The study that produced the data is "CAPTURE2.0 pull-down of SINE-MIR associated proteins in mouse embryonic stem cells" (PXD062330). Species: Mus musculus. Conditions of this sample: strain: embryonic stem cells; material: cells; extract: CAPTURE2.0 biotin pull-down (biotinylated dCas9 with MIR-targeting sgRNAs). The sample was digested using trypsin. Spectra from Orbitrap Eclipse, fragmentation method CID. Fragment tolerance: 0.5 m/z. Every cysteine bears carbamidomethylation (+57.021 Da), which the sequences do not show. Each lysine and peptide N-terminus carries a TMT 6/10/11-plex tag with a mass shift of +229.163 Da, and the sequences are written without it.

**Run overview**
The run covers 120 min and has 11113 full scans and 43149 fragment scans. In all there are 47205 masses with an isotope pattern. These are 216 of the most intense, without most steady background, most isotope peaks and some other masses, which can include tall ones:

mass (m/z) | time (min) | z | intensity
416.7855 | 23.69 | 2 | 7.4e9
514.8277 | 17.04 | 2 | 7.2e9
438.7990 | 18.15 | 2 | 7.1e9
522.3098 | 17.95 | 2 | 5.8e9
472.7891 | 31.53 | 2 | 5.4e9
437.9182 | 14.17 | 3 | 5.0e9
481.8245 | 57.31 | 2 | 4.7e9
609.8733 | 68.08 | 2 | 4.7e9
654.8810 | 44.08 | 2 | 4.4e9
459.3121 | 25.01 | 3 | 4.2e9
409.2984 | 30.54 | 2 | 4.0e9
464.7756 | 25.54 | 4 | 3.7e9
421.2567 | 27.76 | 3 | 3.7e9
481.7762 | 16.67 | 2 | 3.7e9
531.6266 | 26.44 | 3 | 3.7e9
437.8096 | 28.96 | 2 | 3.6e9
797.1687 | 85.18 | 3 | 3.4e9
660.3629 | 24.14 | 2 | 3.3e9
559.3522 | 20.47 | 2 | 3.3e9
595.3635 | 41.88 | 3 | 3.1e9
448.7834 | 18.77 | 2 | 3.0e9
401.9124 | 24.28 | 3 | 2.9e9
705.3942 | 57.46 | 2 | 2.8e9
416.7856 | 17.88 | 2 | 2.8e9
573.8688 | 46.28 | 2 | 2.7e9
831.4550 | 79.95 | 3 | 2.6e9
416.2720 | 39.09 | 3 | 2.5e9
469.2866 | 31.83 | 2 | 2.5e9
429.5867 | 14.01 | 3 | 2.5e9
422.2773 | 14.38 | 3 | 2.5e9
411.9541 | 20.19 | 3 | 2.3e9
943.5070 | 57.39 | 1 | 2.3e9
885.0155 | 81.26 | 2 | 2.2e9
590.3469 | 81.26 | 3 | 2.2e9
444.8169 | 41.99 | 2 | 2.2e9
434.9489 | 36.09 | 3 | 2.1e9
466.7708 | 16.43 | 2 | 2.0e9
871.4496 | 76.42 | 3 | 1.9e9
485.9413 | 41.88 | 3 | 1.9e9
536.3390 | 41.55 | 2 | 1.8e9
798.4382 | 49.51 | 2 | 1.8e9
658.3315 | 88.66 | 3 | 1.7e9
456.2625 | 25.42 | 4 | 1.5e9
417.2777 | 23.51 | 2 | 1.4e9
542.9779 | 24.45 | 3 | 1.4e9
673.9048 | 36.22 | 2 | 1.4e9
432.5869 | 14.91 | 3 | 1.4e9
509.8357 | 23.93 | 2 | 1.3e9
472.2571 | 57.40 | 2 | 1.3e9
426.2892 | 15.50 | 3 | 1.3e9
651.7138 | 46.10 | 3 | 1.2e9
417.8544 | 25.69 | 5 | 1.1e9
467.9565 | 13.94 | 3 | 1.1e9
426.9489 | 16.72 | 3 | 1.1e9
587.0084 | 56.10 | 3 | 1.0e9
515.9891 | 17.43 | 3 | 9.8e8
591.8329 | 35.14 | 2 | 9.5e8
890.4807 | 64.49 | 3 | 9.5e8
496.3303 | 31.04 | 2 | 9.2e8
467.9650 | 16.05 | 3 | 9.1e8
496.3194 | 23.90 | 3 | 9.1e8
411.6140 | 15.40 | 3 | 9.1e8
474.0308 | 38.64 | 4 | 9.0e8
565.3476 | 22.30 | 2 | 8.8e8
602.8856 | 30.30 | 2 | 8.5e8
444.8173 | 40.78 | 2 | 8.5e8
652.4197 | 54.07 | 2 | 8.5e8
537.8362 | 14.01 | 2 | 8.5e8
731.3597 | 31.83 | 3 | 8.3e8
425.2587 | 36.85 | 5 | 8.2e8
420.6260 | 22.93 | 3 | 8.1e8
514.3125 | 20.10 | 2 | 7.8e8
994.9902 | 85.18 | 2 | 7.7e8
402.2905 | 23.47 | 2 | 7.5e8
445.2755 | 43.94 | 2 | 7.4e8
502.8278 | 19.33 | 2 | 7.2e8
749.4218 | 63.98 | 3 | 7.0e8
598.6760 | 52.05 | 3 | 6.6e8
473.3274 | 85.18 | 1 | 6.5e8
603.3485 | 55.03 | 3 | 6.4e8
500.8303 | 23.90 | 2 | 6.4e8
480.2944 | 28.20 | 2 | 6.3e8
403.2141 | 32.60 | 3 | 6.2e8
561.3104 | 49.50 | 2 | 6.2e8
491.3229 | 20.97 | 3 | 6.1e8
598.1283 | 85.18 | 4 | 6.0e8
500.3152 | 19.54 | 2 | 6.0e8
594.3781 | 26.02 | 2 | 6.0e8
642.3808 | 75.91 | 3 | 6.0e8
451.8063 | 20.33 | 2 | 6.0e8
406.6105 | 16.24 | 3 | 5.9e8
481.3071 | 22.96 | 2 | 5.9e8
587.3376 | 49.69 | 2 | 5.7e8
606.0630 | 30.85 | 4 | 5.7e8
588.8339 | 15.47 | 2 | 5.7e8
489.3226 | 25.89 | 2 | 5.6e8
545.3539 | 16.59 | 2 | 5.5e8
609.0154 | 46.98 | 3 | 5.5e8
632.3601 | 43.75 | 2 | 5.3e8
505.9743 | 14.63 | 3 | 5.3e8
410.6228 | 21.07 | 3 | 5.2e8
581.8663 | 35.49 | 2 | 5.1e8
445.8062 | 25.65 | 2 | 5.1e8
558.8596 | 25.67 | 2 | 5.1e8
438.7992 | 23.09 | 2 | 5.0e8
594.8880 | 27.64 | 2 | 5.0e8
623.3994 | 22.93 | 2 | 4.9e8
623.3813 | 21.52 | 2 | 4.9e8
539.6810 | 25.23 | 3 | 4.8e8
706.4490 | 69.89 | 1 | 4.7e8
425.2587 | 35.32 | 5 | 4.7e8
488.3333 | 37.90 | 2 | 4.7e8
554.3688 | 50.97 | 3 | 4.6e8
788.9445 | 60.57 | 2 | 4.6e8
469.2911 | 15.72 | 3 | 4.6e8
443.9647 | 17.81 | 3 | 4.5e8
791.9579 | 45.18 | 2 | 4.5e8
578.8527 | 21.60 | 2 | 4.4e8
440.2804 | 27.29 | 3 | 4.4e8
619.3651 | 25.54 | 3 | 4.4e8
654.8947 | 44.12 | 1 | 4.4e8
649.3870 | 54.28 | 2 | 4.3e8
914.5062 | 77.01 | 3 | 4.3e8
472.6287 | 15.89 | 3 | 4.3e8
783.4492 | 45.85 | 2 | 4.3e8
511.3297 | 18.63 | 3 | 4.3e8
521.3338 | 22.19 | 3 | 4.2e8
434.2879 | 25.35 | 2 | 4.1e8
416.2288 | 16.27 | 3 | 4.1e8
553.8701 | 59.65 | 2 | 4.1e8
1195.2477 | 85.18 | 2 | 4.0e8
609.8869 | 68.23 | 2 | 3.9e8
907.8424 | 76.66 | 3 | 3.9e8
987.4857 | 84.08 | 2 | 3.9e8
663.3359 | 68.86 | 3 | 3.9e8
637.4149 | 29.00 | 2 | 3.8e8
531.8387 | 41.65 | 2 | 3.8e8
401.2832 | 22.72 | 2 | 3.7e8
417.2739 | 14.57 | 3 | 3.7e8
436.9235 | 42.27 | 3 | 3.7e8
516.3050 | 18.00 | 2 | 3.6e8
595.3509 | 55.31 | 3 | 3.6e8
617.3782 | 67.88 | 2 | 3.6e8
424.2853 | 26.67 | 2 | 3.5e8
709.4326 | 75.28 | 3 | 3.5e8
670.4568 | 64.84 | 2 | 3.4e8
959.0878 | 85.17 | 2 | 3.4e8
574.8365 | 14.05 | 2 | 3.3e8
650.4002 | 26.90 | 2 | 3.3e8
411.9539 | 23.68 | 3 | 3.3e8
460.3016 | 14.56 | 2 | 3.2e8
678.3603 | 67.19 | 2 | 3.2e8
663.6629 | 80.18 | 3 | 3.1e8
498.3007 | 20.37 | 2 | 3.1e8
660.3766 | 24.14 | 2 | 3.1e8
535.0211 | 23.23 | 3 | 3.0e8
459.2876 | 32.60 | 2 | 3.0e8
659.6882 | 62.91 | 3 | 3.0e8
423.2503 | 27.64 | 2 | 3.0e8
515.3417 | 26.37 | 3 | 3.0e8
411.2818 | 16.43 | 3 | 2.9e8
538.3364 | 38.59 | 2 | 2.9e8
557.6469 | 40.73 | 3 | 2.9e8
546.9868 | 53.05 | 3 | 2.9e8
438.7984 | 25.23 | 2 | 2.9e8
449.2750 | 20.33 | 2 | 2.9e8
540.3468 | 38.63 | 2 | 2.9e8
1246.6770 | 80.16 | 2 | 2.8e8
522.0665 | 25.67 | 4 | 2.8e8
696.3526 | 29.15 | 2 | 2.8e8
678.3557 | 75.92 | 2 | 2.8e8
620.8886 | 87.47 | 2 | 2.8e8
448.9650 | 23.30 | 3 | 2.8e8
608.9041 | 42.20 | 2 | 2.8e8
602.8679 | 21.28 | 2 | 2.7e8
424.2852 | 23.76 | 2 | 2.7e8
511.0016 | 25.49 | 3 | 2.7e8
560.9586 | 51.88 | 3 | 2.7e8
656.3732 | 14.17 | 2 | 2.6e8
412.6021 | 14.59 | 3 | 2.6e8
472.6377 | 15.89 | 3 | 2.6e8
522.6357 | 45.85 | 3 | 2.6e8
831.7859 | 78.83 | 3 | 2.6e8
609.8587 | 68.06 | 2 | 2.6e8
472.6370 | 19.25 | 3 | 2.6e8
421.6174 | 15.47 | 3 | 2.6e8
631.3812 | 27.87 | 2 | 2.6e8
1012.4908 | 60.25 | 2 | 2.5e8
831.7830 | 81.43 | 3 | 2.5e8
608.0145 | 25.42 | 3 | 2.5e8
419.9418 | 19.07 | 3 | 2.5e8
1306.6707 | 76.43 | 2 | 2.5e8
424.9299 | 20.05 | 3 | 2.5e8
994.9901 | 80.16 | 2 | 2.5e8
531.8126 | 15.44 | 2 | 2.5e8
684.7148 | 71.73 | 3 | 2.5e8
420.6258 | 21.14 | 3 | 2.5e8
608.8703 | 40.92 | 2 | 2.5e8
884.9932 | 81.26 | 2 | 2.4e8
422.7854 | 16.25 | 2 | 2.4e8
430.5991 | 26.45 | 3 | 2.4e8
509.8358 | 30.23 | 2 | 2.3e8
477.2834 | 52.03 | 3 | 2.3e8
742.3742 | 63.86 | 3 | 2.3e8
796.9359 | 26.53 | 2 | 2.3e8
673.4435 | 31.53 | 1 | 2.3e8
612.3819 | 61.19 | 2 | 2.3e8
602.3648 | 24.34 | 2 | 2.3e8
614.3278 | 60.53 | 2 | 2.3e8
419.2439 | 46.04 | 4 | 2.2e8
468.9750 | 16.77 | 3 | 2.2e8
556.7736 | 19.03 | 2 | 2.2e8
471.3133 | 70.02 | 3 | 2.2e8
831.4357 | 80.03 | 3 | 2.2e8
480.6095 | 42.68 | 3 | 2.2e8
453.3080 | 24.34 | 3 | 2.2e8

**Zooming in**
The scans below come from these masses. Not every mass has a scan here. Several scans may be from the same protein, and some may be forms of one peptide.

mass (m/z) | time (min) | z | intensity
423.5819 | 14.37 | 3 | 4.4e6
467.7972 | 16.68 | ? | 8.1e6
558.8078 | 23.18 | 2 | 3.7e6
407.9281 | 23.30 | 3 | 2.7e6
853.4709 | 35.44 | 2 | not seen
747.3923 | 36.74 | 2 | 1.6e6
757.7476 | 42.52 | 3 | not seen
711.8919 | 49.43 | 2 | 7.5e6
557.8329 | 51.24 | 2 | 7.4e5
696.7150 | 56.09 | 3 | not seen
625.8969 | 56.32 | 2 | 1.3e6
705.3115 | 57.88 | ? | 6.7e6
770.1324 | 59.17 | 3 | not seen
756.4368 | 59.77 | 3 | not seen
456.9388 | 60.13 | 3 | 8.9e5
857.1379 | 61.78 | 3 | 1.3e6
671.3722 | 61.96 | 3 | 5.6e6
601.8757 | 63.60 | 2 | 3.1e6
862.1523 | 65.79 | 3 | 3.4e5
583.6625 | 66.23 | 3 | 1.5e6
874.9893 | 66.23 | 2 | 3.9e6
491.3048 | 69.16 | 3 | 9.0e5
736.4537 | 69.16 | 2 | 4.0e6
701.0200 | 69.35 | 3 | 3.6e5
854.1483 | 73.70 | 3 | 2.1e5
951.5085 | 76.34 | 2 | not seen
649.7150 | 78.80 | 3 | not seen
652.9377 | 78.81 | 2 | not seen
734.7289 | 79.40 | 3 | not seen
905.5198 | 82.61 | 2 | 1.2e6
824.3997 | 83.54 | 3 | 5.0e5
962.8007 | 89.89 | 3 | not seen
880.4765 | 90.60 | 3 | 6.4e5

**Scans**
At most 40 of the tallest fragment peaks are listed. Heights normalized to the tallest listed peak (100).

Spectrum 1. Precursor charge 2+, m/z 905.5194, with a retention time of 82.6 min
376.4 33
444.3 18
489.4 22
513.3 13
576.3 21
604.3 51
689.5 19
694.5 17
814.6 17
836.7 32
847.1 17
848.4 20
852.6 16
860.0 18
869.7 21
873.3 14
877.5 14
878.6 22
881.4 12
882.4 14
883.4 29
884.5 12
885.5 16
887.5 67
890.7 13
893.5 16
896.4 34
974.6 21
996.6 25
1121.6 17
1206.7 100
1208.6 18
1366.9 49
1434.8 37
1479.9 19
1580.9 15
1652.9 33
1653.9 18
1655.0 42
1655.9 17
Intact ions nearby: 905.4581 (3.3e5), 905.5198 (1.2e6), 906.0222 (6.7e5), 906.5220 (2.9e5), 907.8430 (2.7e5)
Peak labels: 376.4 y1; 444.3 b2; 489.4 y2; 576.3 a3; 604.3 b3; 689.5 y4; 814.6 b5; 836.7 y5; 896.4 prec-H2O++; 974.6 b6; 996.6 y6; 1121.6 b7; 1206.7 y8; 1208.6 b8; 1366.9 y9; 1434.8 b10; 1479.9 y10
Best hit: TLCPLCFSILK (confidence 0.99)
Protein: Activity-dependent neuroprotector homeobox protein (Adnp, Q9Z103)

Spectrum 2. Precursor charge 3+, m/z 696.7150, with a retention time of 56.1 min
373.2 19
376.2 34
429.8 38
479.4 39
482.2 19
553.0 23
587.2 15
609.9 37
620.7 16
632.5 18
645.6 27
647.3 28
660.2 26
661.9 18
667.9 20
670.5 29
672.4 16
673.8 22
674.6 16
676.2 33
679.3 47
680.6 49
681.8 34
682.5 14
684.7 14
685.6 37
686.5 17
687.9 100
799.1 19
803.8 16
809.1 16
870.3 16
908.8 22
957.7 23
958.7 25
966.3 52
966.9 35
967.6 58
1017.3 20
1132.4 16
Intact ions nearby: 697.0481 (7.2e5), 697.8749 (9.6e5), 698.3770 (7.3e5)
Peak labels: 373.2 b3++; 429.8 b4++; 479.4 b5++; 482.2 y3; 553.0 b6++; 609.9 b7++; 645.6 b8++; 672.4 y11++; 799.1 y6; 870.3 y7; 957.7 b5 or b13++
Best hit: KGTIVFNATSEFCR (confidence 0.99)
Protein: U4/U6.U5 tri-snRNP-associated protein 1 (Sart1, Q9Z315)

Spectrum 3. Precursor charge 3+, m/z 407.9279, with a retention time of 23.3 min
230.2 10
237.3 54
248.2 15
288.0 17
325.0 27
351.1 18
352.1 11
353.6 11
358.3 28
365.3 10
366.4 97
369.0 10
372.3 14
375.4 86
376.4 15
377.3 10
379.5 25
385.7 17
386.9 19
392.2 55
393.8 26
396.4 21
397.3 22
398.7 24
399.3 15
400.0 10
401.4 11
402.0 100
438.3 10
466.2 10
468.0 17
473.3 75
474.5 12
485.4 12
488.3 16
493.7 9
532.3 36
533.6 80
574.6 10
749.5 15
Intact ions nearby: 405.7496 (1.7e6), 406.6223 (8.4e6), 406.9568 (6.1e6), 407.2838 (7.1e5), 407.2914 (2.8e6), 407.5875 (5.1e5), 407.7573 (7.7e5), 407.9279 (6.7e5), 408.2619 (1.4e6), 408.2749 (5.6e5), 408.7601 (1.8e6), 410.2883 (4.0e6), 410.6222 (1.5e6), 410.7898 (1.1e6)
Peak labels: 237.3 y2++; 288.0 y3++; 325.0 b4++; 358.3 y1-H2O; 366.4 b5-H2O++; 375.4 b5++; 402.0 prec-H2O+++; 438.3 b2; 473.3 y2; 574.6 y3; 749.5 b5
Best hit: HAPLTPK (confidence 0.85)
Protein: DNA (cytosine-5)-methyltransferase 3-like (Dnmt3l, Q9CWR8)

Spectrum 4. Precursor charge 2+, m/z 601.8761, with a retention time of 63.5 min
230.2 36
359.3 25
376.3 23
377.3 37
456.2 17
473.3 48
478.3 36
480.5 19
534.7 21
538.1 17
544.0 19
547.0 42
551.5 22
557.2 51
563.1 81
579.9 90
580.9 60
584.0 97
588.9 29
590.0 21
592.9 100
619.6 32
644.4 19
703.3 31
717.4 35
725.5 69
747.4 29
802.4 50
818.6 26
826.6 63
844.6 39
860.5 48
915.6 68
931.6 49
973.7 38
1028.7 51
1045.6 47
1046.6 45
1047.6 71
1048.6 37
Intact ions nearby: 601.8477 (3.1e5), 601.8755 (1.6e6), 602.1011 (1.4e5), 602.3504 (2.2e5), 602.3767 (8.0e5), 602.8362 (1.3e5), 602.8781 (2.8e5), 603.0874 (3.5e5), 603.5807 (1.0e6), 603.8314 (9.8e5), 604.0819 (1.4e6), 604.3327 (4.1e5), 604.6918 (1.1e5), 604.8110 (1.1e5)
Peak labels: 456.2 y4 or b2; 592.9 prec-H2O++; 619.6 y5; 747.4 y6 or b4; 818.6 b5; 860.5 y7; 931.6 b6; 1028.7 b7
Best hit: ILQYALPR (confidence 0.95)
Protein: DNA (cytosine-5)-methyltransferase 3-like (Dnmt3l, Q9CWR8)

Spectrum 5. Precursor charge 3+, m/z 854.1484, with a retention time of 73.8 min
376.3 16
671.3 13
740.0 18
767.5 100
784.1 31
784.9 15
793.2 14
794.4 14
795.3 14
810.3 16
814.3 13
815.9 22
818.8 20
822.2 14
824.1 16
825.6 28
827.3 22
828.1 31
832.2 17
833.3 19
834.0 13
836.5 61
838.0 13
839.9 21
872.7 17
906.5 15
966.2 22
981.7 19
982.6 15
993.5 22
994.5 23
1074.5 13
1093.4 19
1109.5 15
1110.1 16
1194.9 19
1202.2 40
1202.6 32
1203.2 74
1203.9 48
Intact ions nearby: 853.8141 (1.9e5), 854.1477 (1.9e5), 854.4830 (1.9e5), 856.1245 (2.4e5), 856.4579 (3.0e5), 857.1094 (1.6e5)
Peak labels: 376.3 y1; 740.0 y15+++; 784.1 y9++; 827.3 y10++; 906.5 b6; 981.7 y4; 982.6 y4 13C; 993.5 b7; 1109.5 y15++
Best hit: LASEYLSPEEMVTFKK isolated at M+1 (confidence 0.75)
Protein: U4/U6.U5 tri-snRNP-associated protein 1 (Sart1, Q9Z315), if the peptide is right

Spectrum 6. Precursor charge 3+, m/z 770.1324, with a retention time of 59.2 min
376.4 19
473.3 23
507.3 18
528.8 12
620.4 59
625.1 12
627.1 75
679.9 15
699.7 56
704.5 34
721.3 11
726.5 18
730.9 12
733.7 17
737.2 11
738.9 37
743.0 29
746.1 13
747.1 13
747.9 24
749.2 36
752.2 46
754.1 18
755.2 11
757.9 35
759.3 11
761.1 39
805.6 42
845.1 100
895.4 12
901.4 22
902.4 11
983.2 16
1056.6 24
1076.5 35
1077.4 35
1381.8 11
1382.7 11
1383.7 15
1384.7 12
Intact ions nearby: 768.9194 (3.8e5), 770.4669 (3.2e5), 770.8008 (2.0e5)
Peak labels: 376.4 y1; 473.3 y2; 507.3 b2; 528.8 b7++ or y5++; 620.4 b3; 627.1 y7++ or b9++; 699.7 y4; 747.9 y9++; 805.6 b10++; 845.1 y11++; 983.2 y13++; 1056.6 b7 or y5; 1381.8 y8; 1382.7 y8 13C
Best hit: NYLPPLEPVKPEPK (confidence 0.99)
Protein: RNA-binding protein 27 (Rbm27, Q5SFM8)

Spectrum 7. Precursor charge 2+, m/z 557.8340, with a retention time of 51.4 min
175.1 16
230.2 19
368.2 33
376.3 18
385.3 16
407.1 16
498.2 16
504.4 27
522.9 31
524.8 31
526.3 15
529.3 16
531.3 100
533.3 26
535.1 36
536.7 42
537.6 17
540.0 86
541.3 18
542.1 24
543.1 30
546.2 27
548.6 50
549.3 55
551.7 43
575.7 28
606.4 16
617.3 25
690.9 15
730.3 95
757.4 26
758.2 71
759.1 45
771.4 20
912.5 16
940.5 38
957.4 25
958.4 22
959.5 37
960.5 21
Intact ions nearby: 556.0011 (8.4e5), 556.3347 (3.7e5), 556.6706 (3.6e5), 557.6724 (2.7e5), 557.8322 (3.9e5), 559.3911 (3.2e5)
Peak labels: 175.1 y1; 385.3 y3; 498.2 y4; 504.4 b2; 548.6 prec-H2O++; 617.3 b3; 730.3 b4; 771.4 y6; 912.5 a6; 940.5 b6
Best hit: NCLLPLR (confidence 0.95)
Protein: DNA (cytosine-5)-methyltransferase 3-like (Dnmt3l, Q9CWR8)

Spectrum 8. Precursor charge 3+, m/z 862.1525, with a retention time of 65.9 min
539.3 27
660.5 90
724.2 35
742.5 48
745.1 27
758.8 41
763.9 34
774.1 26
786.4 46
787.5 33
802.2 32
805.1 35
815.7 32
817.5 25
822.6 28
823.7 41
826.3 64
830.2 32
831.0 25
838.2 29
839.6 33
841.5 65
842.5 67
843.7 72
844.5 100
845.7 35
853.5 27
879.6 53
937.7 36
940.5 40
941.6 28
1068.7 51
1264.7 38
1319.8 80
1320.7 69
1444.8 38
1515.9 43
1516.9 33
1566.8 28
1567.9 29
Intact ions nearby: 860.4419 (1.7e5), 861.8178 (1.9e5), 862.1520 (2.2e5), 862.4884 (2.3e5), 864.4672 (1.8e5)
Peak labels: 660.5 y11++; 742.5 b5; 758.8 y13++; 822.6 y14++; 841.5 b6; 940.5 b7; 941.6 b7 13C; 1068.7 b8; 1264.7 b10; 1319.8 y11; 1320.7 y11 13C; 1515.9 y13; 1516.9 y13 13C
Best hit: STPNIVVQPVPEVIHVQLNDR isolated at M+1 (confidence 0.80)
Protein: Zinc finger protein 292 (Zfp292, Q9Z2U2), if the peptide is right

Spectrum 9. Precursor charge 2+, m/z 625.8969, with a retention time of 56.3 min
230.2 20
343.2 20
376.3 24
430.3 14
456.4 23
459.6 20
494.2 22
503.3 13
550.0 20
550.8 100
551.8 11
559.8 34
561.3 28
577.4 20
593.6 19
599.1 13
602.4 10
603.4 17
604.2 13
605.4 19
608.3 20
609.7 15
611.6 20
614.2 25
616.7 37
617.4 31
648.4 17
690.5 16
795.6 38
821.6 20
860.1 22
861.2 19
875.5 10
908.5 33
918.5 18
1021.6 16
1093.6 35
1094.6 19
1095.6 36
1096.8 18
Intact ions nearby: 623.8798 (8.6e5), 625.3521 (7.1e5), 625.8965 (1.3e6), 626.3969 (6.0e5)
Peak labels: 343.2 b1; 376.3 y1; 430.3 y2-NH3; 456.4 b2; 561.3 y3; 603.4 b3; 616.7 prec-H2O++; 648.4 y4; 690.5 b4; 795.6 y5; 875.5 b6; 908.5 y6
Best hit: LIFSNAK (confidence 0.98)
Protein: Bromodomain and WD repeat-containing protein 1 (Brwd1, Q921C3)

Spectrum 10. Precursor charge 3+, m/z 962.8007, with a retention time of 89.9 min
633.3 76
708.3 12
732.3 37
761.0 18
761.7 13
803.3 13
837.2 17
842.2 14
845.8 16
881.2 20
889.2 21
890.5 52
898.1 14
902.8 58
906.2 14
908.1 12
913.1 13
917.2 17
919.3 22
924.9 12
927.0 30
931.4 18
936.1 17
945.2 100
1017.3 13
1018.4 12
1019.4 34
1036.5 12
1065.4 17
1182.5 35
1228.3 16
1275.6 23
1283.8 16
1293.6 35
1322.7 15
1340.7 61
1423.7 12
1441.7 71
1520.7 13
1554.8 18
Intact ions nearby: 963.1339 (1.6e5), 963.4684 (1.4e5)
Peak labels: 708.3 y5; 761.0 b11++; 837.2 y6; 902.8 b14-H2O++; 1065.4 y8; 1228.3 b19++; 1283.8 b20-H2O++; 1520.7 b11
Best hit: LLEEMDQEFGVSTLVEEEFEQR (confidence 0.90)
Protein: U4/U6.U5 tri-snRNP-associated protein 1 (Sart1, Q9Z315)

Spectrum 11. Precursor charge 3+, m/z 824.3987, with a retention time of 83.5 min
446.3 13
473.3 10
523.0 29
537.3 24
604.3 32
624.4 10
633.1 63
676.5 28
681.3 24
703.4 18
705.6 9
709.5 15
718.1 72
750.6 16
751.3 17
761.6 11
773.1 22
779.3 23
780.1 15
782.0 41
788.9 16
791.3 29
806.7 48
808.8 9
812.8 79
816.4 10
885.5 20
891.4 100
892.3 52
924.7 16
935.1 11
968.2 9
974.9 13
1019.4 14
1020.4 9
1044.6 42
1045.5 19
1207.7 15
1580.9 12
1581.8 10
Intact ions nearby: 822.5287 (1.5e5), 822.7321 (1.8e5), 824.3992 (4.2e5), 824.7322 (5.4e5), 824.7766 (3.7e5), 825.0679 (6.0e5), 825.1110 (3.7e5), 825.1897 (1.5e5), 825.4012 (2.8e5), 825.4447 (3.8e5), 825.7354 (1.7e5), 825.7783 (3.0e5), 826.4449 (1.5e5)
Peak labels: 446.3 y8++; 473.3 b2; 523.0 b7++; 537.3 y4; 604.3 y11++; 624.4 y5 or y12-NH3++; 633.1 y12++; 676.5 b10++; 681.3 y6; 705.6 y13-H2O++; 718.1 b11-H2O++; 782.0 b12-H2O++; 791.3 b12++; 891.4 y8; 892.3 y8 13C; 924.7 b15++; 968.2 b16++; 1019.4 y9; 1020.4 y9 13C; 1044.6 b7; 1045.5 b7 13C; 1207.7 b8; 1580.9 b12; 1581.8 b12 13C
Best hit: WGPFDLVYGSTQPLGSSCDR (confidence 0.90)
Protein: DNA (cytosine-5)-methyltransferase 3-like (Dnmt3l, Q9CWR8)

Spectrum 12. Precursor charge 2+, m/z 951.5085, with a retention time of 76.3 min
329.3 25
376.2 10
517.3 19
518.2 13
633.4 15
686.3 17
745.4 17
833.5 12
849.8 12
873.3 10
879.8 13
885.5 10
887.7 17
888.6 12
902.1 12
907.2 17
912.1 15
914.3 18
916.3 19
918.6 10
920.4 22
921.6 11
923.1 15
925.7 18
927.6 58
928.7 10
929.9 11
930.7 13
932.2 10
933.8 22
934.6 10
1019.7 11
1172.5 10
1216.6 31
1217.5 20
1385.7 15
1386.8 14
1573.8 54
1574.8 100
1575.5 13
Peak labels: 329.3 b1; 517.3 y4; 686.3 b4; 745.4 y6; 1216.6 y11; 1217.5 y11 13C; 1385.7 b11; 1386.8 b11 13C; 1573.8 y14
Best hit: VPFLPGDSDLDQLTR (confidence 0.50)
Protein: Cyclin-dependent kinase 7 (Cdk7, Q03147), if the peptide is right

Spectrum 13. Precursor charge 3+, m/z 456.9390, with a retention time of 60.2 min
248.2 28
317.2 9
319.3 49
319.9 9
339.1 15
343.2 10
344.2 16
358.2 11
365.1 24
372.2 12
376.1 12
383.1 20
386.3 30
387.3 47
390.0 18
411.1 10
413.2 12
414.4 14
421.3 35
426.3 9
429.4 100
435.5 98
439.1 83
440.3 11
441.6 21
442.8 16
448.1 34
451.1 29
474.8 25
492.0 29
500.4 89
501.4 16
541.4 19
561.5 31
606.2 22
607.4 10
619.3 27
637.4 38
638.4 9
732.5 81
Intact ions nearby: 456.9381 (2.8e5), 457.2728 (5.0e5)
Peak labels: nothing assigned
Best hit: not identified

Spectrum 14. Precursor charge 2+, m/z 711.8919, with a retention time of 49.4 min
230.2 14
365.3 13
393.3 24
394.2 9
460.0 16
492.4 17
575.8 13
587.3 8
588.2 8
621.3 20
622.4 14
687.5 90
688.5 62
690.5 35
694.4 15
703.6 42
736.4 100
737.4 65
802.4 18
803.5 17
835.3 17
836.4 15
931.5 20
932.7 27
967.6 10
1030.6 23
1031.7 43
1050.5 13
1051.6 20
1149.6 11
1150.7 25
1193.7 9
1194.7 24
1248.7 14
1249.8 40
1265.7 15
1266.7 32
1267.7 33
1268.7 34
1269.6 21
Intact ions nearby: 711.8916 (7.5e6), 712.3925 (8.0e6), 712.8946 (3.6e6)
Peak labels: 365.3 a1; 393.3 b1; 394.2 b1 13C; 492.4 b2; 621.3 b3; 687.5 y6; 736.4 b4; 802.4 y7; 835.3 b5; 931.5 y8; 1030.6 y9; 1050.5 b7; 1149.6 b8; 1248.7 b9
Best hit: YVEDVTNVVR (confidence 0.99)
Protein: DNA (cytosine-5)-methyltransferase 3-like (Dnmt3l, Q9CWR8)

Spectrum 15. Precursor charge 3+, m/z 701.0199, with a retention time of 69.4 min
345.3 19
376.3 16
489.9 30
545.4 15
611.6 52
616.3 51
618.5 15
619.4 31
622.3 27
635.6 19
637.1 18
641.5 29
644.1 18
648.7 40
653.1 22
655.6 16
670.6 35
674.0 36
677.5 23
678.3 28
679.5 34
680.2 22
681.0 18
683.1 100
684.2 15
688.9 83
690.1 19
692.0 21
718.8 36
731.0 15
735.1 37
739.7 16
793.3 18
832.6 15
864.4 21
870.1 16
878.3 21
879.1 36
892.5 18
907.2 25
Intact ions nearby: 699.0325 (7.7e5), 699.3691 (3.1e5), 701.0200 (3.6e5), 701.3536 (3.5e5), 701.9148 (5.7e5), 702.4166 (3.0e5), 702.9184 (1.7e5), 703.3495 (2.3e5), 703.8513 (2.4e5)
Peak labels: 345.3 y3; 545.4 b8-H2O++; 622.3 y5; 635.6 y10++; 731.0 b11-H2O++; 735.1 y6; 739.7 b11++; 864.4 y7; 878.3 b13++; 907.2 b14++
Best hit: ATVESNFEEELNYGLR isolated at M+1 (confidence 0.85)
Protein: Bromodomain and WD repeat-containing protein 1 (Brwd1, Q921C3)

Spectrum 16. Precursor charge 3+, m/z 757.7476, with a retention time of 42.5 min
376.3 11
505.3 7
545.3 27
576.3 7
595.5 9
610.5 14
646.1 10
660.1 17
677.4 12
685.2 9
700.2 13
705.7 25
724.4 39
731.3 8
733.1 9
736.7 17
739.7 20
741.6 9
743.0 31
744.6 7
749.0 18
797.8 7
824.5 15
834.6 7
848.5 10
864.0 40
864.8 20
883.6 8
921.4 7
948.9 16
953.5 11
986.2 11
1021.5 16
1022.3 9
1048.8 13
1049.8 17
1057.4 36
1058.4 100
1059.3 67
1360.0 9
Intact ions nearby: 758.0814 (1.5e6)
Peak labels: 376.3 y1; 505.3 y2; 545.3 b3; 576.3 y3; 610.5 b7++; 660.1 b8++; 677.4 y4; 705.7 y8++; 724.4 b9++; 797.8 b10++; 824.5 y5; 834.6 a6; 848.5 b11++; 864.0 y11++; 921.4 y12++; 948.9 b13++; 953.5 y6; 986.2 y13++
Best hit: AEDTSEKVEFTAEK (confidence 0.99)
Protein: Nuclear pore complex protein Nup50 (Nup50, Q9JIH2)

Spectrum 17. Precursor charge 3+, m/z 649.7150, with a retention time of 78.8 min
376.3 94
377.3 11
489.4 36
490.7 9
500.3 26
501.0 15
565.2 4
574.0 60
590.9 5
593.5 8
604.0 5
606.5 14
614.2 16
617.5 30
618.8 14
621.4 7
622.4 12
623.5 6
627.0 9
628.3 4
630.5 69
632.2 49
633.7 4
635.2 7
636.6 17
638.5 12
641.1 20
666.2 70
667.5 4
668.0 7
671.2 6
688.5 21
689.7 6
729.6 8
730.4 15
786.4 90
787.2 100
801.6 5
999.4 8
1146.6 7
Peak labels: 376.3 y1; 377.3 y1 13C; 489.4 y2; 500.3 b7++; 574.0 b8++; 617.5 y3; 621.4 b9-H2O++; 630.5 b9++; 666.2 b10++; 688.5 y4; 729.6 y11-H2O++; 786.4 b12++; 801.6 y5; 999.4 b7; 1146.6 b8
Best hit: LEAQEQAFLAQLK (confidence 0.99)
Protein: G patch domain-containing protein 4 (Gpatch4, Q3TFK5)

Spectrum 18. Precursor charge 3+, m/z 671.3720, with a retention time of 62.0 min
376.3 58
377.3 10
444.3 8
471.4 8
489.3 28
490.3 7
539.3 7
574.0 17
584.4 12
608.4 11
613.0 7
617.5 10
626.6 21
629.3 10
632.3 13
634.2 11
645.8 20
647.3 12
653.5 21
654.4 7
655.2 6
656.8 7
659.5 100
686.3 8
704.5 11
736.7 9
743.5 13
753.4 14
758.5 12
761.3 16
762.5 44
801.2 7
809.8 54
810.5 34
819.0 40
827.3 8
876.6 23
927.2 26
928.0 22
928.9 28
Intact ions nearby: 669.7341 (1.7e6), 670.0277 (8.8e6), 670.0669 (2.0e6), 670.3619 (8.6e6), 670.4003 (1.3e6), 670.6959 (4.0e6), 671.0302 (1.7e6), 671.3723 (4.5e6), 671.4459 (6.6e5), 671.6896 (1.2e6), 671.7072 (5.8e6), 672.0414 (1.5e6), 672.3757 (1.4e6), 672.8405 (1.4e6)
Peak labels: 376.3 y1; 377.3 y1 13C; 444.3 y8-H2O++; 471.4 y2-H2O; 489.3 y2; 490.3 y2 13C; 574.0 b10-H2O++; 617.5 b11-H2O++; 626.6 b11++; 629.3 y4-H2O; 634.2 b4; 645.8 b12-H2O++; 647.3 y4; 686.3 y5-H2O; 704.5 y5; 743.5 y6-H2O; 753.4 b15-H2O++; 761.3 y6; 762.5 b15++; 809.8 b16-H2O++; 819.0 b16++; 876.6 b6
Best hit: SLGFLESGSGSGGGTLK (confidence 0.90)
Protein: DNA (cytosine-5)-methyltransferase 3-like (Dnmt3l, Q9CWR8)

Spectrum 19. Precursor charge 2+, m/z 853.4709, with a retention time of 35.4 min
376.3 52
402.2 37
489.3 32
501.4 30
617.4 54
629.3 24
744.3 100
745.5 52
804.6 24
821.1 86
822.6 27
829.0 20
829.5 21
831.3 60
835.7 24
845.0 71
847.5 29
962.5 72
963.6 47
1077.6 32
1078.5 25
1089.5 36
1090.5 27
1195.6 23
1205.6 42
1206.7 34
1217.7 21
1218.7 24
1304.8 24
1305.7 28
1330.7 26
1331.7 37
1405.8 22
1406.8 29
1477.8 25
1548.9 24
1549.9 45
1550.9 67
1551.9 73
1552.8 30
Peak labels: 376.3 y1; 402.2 b2; 489.3 y2; 501.4 b3; 617.4 y3; 629.3 b4; 744.3 b5; 745.5 b5 13C; 829.5 y5-H2O; 847.5 y5; 962.5 y6; 963.6 y6 13C; 1077.6 y7; 1078.5 y7 13C; 1089.5 b8; 1090.5 b8 13C; 1205.6 y8; 1206.7 y8 13C; 1217.7 b9; 1304.8 y9; 1330.7 b10; 1405.8 y10
Best hit: ATVQDDTEQLK (confidence 0.99)
Protein: Activity-dependent neuroprotector homeobox protein (Adnp, Q9Z103)

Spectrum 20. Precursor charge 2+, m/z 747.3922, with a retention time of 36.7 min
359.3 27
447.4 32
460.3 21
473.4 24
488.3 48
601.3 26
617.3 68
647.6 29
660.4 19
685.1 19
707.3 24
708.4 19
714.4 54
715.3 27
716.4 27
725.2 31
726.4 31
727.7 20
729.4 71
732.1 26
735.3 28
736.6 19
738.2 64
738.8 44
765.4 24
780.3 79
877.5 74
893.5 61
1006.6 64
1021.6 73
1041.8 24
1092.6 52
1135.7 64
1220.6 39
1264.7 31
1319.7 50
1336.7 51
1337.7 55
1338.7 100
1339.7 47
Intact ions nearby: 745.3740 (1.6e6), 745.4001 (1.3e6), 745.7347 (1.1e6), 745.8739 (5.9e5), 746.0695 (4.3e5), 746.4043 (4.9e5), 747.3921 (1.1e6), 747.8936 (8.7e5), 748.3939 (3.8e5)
Peak labels: 359.3 b1; 460.3 a2; 473.4 y4; 488.3 b2; 601.3 y5; 617.3 b3; 714.4 y6; 715.3 y6 13C; 738.2 prec-H2O++; 780.3 b4; 877.5 y7; 893.5 b5; 1006.6 y8; 1021.6 b6; 1092.6 b7; 1135.7 y9; 1220.6 b8; 1319.7 b9
Best hit: EEEYLQAQVR (confidence 0.99)
Protein: DNA (cytosine-5)-methyltransferase 3-like (Dnmt3l, Q9CWR8)

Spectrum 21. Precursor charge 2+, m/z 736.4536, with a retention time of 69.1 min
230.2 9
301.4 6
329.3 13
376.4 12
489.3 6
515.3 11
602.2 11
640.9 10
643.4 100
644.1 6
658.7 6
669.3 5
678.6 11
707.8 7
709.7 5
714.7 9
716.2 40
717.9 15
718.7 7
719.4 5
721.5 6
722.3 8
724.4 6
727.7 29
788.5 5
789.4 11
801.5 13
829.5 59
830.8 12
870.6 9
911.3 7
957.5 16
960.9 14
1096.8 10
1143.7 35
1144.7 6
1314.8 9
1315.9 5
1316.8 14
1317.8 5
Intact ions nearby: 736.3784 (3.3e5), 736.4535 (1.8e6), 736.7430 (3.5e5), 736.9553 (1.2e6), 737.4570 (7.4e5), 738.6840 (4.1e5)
Peak labels: 301.4 a1; 329.3 b1; 376.4 y1; 489.3 y2; 515.3 b2; 602.2 b3; 643.4 y4; 716.2 b4; 727.7 prec-H2O++; 801.5 a5; 829.5 b5; 870.6 y6; 957.5 y7; 1096.8 b8; 1143.7 y8; 1144.7 y8 13C
Best hit: VWSNIPGLK (confidence 0.99)
Protein: DNA (cytosine-5)-methyltransferase 3-like (Dnmt3l, Q9CWR8)

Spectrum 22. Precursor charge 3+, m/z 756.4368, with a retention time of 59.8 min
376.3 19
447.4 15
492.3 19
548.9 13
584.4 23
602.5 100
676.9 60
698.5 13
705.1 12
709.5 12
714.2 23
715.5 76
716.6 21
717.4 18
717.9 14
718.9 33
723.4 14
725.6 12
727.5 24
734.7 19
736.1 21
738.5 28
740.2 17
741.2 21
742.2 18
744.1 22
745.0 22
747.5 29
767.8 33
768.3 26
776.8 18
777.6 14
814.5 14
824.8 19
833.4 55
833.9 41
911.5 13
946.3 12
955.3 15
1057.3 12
Peak labels: 376.3 y1; 492.3 b9++; 548.9 b10++; 584.4 b11++ or y3-H2O; 602.5 y3; 676.9 b13++; 698.5 y4-NH3 or a6; 714.2 y12++; 715.5 y4; 716.6 y4 13C; 727.5 b14++; 814.5 y5; 833.4 b16++
Best hit: VPAATGDAALANATVIPEK (confidence 0.90)
Protein: Zinc finger protein 292 (Zfp292, Q9Z2U2)

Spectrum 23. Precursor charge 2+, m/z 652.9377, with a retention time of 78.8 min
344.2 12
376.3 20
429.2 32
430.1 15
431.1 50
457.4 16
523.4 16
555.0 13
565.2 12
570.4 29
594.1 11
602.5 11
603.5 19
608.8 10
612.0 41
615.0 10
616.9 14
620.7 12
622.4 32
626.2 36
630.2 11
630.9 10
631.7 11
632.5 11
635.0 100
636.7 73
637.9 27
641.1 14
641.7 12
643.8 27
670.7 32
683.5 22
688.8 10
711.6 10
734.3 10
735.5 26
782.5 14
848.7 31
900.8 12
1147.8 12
Peak labels: 344.2 b1; 376.3 y1; 429.2 a2; 457.4 b2; 523.4 y2; 570.4 b3; 622.4 y3; 643.8 prec-H2O++; 683.5 b4; 735.5 y4; 782.5 b5; 848.7 y5
Best hit: NILIVFK (confidence 0.99)
Protein: Zinc finger protein 292 (Zfp292, Q9Z2U2)

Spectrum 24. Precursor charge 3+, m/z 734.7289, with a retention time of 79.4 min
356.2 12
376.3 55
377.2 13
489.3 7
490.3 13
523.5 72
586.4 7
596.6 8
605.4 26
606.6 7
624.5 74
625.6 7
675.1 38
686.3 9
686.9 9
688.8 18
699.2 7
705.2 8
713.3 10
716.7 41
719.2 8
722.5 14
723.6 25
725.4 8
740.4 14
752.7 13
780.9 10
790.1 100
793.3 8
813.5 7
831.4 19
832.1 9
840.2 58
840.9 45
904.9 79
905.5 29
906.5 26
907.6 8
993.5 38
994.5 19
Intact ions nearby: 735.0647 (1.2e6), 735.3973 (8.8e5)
Peak labels: 376.3 y1; 377.2 y1 13C; 523.5 y2; 596.6 y8-H2O++; 605.4 y8++; 624.5 y3; 625.6 y3 13C; 675.1 b10++; 723.6 y4; 740.4 b11++; 780.9 b12-H2O++; 790.1 b12++; 793.3 b5; 831.4 b13-H2O++; 840.2 b13++; 904.9 b14-H2O++; 993.5 b7; 994.5 b7 13C
Best hit: LASEYLSPEEMVTFK (confidence 0.99)
Protein: U4/U6.U5 tri-snRNP-associated protein 1 (Sart1, Q9Z315)

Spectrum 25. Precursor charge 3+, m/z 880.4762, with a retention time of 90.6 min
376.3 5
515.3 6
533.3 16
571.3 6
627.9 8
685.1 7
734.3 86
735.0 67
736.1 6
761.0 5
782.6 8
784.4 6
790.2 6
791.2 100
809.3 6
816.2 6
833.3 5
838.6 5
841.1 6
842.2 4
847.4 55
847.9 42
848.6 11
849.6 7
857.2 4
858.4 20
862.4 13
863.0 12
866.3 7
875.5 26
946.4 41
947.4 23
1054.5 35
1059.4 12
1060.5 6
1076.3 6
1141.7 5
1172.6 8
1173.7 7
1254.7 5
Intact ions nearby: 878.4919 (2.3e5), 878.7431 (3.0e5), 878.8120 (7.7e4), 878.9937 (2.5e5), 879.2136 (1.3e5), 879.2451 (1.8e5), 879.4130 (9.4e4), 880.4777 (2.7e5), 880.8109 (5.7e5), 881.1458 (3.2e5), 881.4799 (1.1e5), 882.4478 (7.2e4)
Peak labels: 515.3 y4-H2O; 533.3 y4; 734.3 b12++; 784.4 b6-NH3; 791.2 b13++; 838.6 b14-H2O++; 847.4 b14++; 858.4 y7-NH3; 863.0 y15++; 875.5 y7; 946.4 y8; 947.4 y8 13C; 1054.5 b18++; 1059.4 y9; 1060.5 y9 13C; 1141.7 b9; 1172.6 y10; 1254.7 b10
Best hit: ADTNLGNILLNVLIAPNMPCTR (confidence 0.90)
Protein: Nuclear pore complex protein Nup50 (Nup50, Q9JIH2)

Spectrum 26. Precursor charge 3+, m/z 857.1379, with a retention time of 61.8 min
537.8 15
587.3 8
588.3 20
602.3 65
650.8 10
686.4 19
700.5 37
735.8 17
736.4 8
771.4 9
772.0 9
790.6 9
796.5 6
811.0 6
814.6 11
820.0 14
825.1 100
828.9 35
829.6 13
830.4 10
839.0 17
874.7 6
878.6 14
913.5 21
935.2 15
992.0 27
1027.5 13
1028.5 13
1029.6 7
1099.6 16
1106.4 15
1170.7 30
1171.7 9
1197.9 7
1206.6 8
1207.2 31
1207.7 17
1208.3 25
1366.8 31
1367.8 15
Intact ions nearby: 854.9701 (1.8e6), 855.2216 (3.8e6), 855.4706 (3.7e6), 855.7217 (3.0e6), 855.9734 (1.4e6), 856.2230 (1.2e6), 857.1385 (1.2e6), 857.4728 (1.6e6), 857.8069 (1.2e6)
Peak labels: 537.8 b6++; 587.3 y5; 588.3 b4; 602.3 b7++; 650.8 b8++; 700.5 b9++; 735.8 b10++; 771.4 b11++; 796.5 y7-H2O; 814.6 y7; 820.0 b12-H2O++; 828.9 b12++; 878.6 b13++; 913.5 y8; 935.2 b14++; 992.0 b15++ or y16++; 1028.5 y9; 1029.6 y9 13C; 1099.6 y10; 1106.4 y19++ or b17++; 1170.7 y11; 1171.7 y11 13C; 1366.8 y13; 1367.8 y13 13C
Best hit: EAGTKEEPVAADVINPMALR (confidence 0.99)
Protein: U4/U6.U5 tri-snRNP-associated protein 1 (Sart1, Q9Z315)

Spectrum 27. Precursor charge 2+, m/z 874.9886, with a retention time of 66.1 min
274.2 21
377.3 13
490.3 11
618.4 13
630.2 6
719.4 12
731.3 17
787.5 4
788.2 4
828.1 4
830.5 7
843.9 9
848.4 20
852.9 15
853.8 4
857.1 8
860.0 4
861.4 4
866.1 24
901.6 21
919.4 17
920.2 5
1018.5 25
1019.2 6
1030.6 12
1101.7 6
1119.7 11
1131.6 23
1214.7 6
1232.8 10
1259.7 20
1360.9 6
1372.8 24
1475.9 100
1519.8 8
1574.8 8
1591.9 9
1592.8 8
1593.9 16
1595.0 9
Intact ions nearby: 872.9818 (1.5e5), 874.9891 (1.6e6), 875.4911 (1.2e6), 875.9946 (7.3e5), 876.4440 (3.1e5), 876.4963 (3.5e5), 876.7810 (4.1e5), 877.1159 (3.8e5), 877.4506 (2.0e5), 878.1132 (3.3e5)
Peak labels: 274.2 y2; 377.3 b1; 490.3 b2; 618.4 b3; 630.2 y5; 719.4 b4; 731.3 y6; 848.4 b5; 866.1 prec-H2O++; 901.6 y8; 919.4 b6; 1018.5 b7; 1030.6 y9; 1101.7 b8-H2O; 1119.7 b8; 1131.6 y10; 1214.7 b9-H2O; 1232.8 b9; 1259.7 y11; 1360.9 b10; 1372.8 y12; 1475.9 b11; 1574.8 b12
Best hit: FLQTEAVTLQDVR (confidence 0.99)
Protein: DNA (cytosine-5)-methyltransferase 3-like (Dnmt3l, Q9CWR8)

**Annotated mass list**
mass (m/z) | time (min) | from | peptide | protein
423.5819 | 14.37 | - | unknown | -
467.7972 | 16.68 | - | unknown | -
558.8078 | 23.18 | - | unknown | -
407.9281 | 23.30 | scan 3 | HAPLTPK | Dnmt3l
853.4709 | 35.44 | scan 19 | ATVQDDTEQLK | Adnp
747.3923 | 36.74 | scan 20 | EEEYLQAQVR | Dnmt3l
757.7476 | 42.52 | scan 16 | AEDTSEKVEFTAEK | Nup50
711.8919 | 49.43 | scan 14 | YVEDVTNVVR | Dnmt3l
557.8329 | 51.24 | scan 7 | NCLLPLR | Dnmt3l
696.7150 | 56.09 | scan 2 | KGTIVFNATSEFCR | Sart1
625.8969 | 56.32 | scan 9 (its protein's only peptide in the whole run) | LIFSNAK | Brwd1 (rests on one peptide)
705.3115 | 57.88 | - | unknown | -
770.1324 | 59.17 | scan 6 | NYLPPLEPVKPEPK | Rbm27
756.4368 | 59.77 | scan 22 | VPAATGDAALANATVIPEK | Zfp292
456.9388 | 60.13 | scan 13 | unknown | -
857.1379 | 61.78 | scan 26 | EAGTKEEPVAADVINPMALR | Sart1
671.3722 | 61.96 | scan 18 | SLGFLESGSGSGGGTLK | Dnmt3l
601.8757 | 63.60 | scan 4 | ILQYALPR | Dnmt3l
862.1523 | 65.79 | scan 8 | STPNIVVQPVPEVIHVQLNDR isolated at M+1 (uncertain) | Zfp292, if the peptide is right
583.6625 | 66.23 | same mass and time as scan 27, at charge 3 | FLQTEAVTLQDVR | Dnmt3l
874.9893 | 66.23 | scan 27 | FLQTEAVTLQDVR | Dnmt3l
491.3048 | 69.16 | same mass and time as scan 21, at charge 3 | VWSNIPGLK | Dnmt3l
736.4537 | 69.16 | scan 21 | VWSNIPGLK | Dnmt3l
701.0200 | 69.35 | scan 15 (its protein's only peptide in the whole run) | ATVESNFEEELNYGLR isolated at M+1 | Brwd1 (rests on one peptide)
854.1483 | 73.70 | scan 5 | LASEYLSPEEMVTFKK isolated at M+1 (uncertain) | Sart1, if the peptide is right
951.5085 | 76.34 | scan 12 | VPFLPGDSDLDQLTR (only a guess) | Cdk7, if the peptide is right
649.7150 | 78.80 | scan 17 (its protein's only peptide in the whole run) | LEAQEQAFLAQLK | Gpatch4 (rests on one peptide)
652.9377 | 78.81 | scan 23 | NILIVFK | Zfp292
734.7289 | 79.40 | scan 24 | LASEYLSPEEMVTFK | Sart1
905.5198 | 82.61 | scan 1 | TLCPLCFSILK | Adnp
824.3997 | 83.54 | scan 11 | WGPFDLVYGSTQPLGSSCDR | Dnmt3l
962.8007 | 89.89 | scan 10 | LLEEMDQEFGVSTLVEEEFEQR | Sart1
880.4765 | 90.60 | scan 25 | ADTNLGNILLNVLIAPNMPCTR | Nup50

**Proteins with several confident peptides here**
- Scans 1 and 19: 2 peptides of Activity-dependent neuroprotector homeobox protein (Adnp, Q9Z103). These scans cover residues 621-631 and 1023-1033 of its 1108 residues.
- Scans 2, 10, 24 and 26: 4 peptides of U4/U6.U5 tri-snRNP-associated protein 1 (Sart1, Q9Z315). These scans cover residues 143-162, 223-244, 386-400 and 554-567 of its 806 residues. Scan 5 may belong here too.
- Scans 3, 4, 7, 11, 14, 18, 20, 21 and 27: 9 peptides of DNA (cytosine-5)-methyltransferase 3-like (Dnmt3l, Q9CWR8). These scans cover residues 239-265, 271-290, 302-309, 337-349, 359-367, 370-386 and 402-408 of its 421 residues.
- Scans 9 and 15: 2 peptides of Bromodomain and WD repeat-containing protein 1 (Brwd1, Q921C3). These scans cover residues 1386-1392 and 2065-2080 of its 2304 residues.
- Scans 16 and 25: 2 peptides of Nuclear pore complex protein Nup50 (Nup50, Q9JIH2). These scans cover residues 243-256 and 395-416 of its 466 residues.
- Scans 22 and 23: 2 peptides of Zinc finger protein 292 (Zfp292, Q9Z2U2). These scans cover residues 2002-2020 and 2398-2404 of its 2698 residues. Scan 8 may belong here too.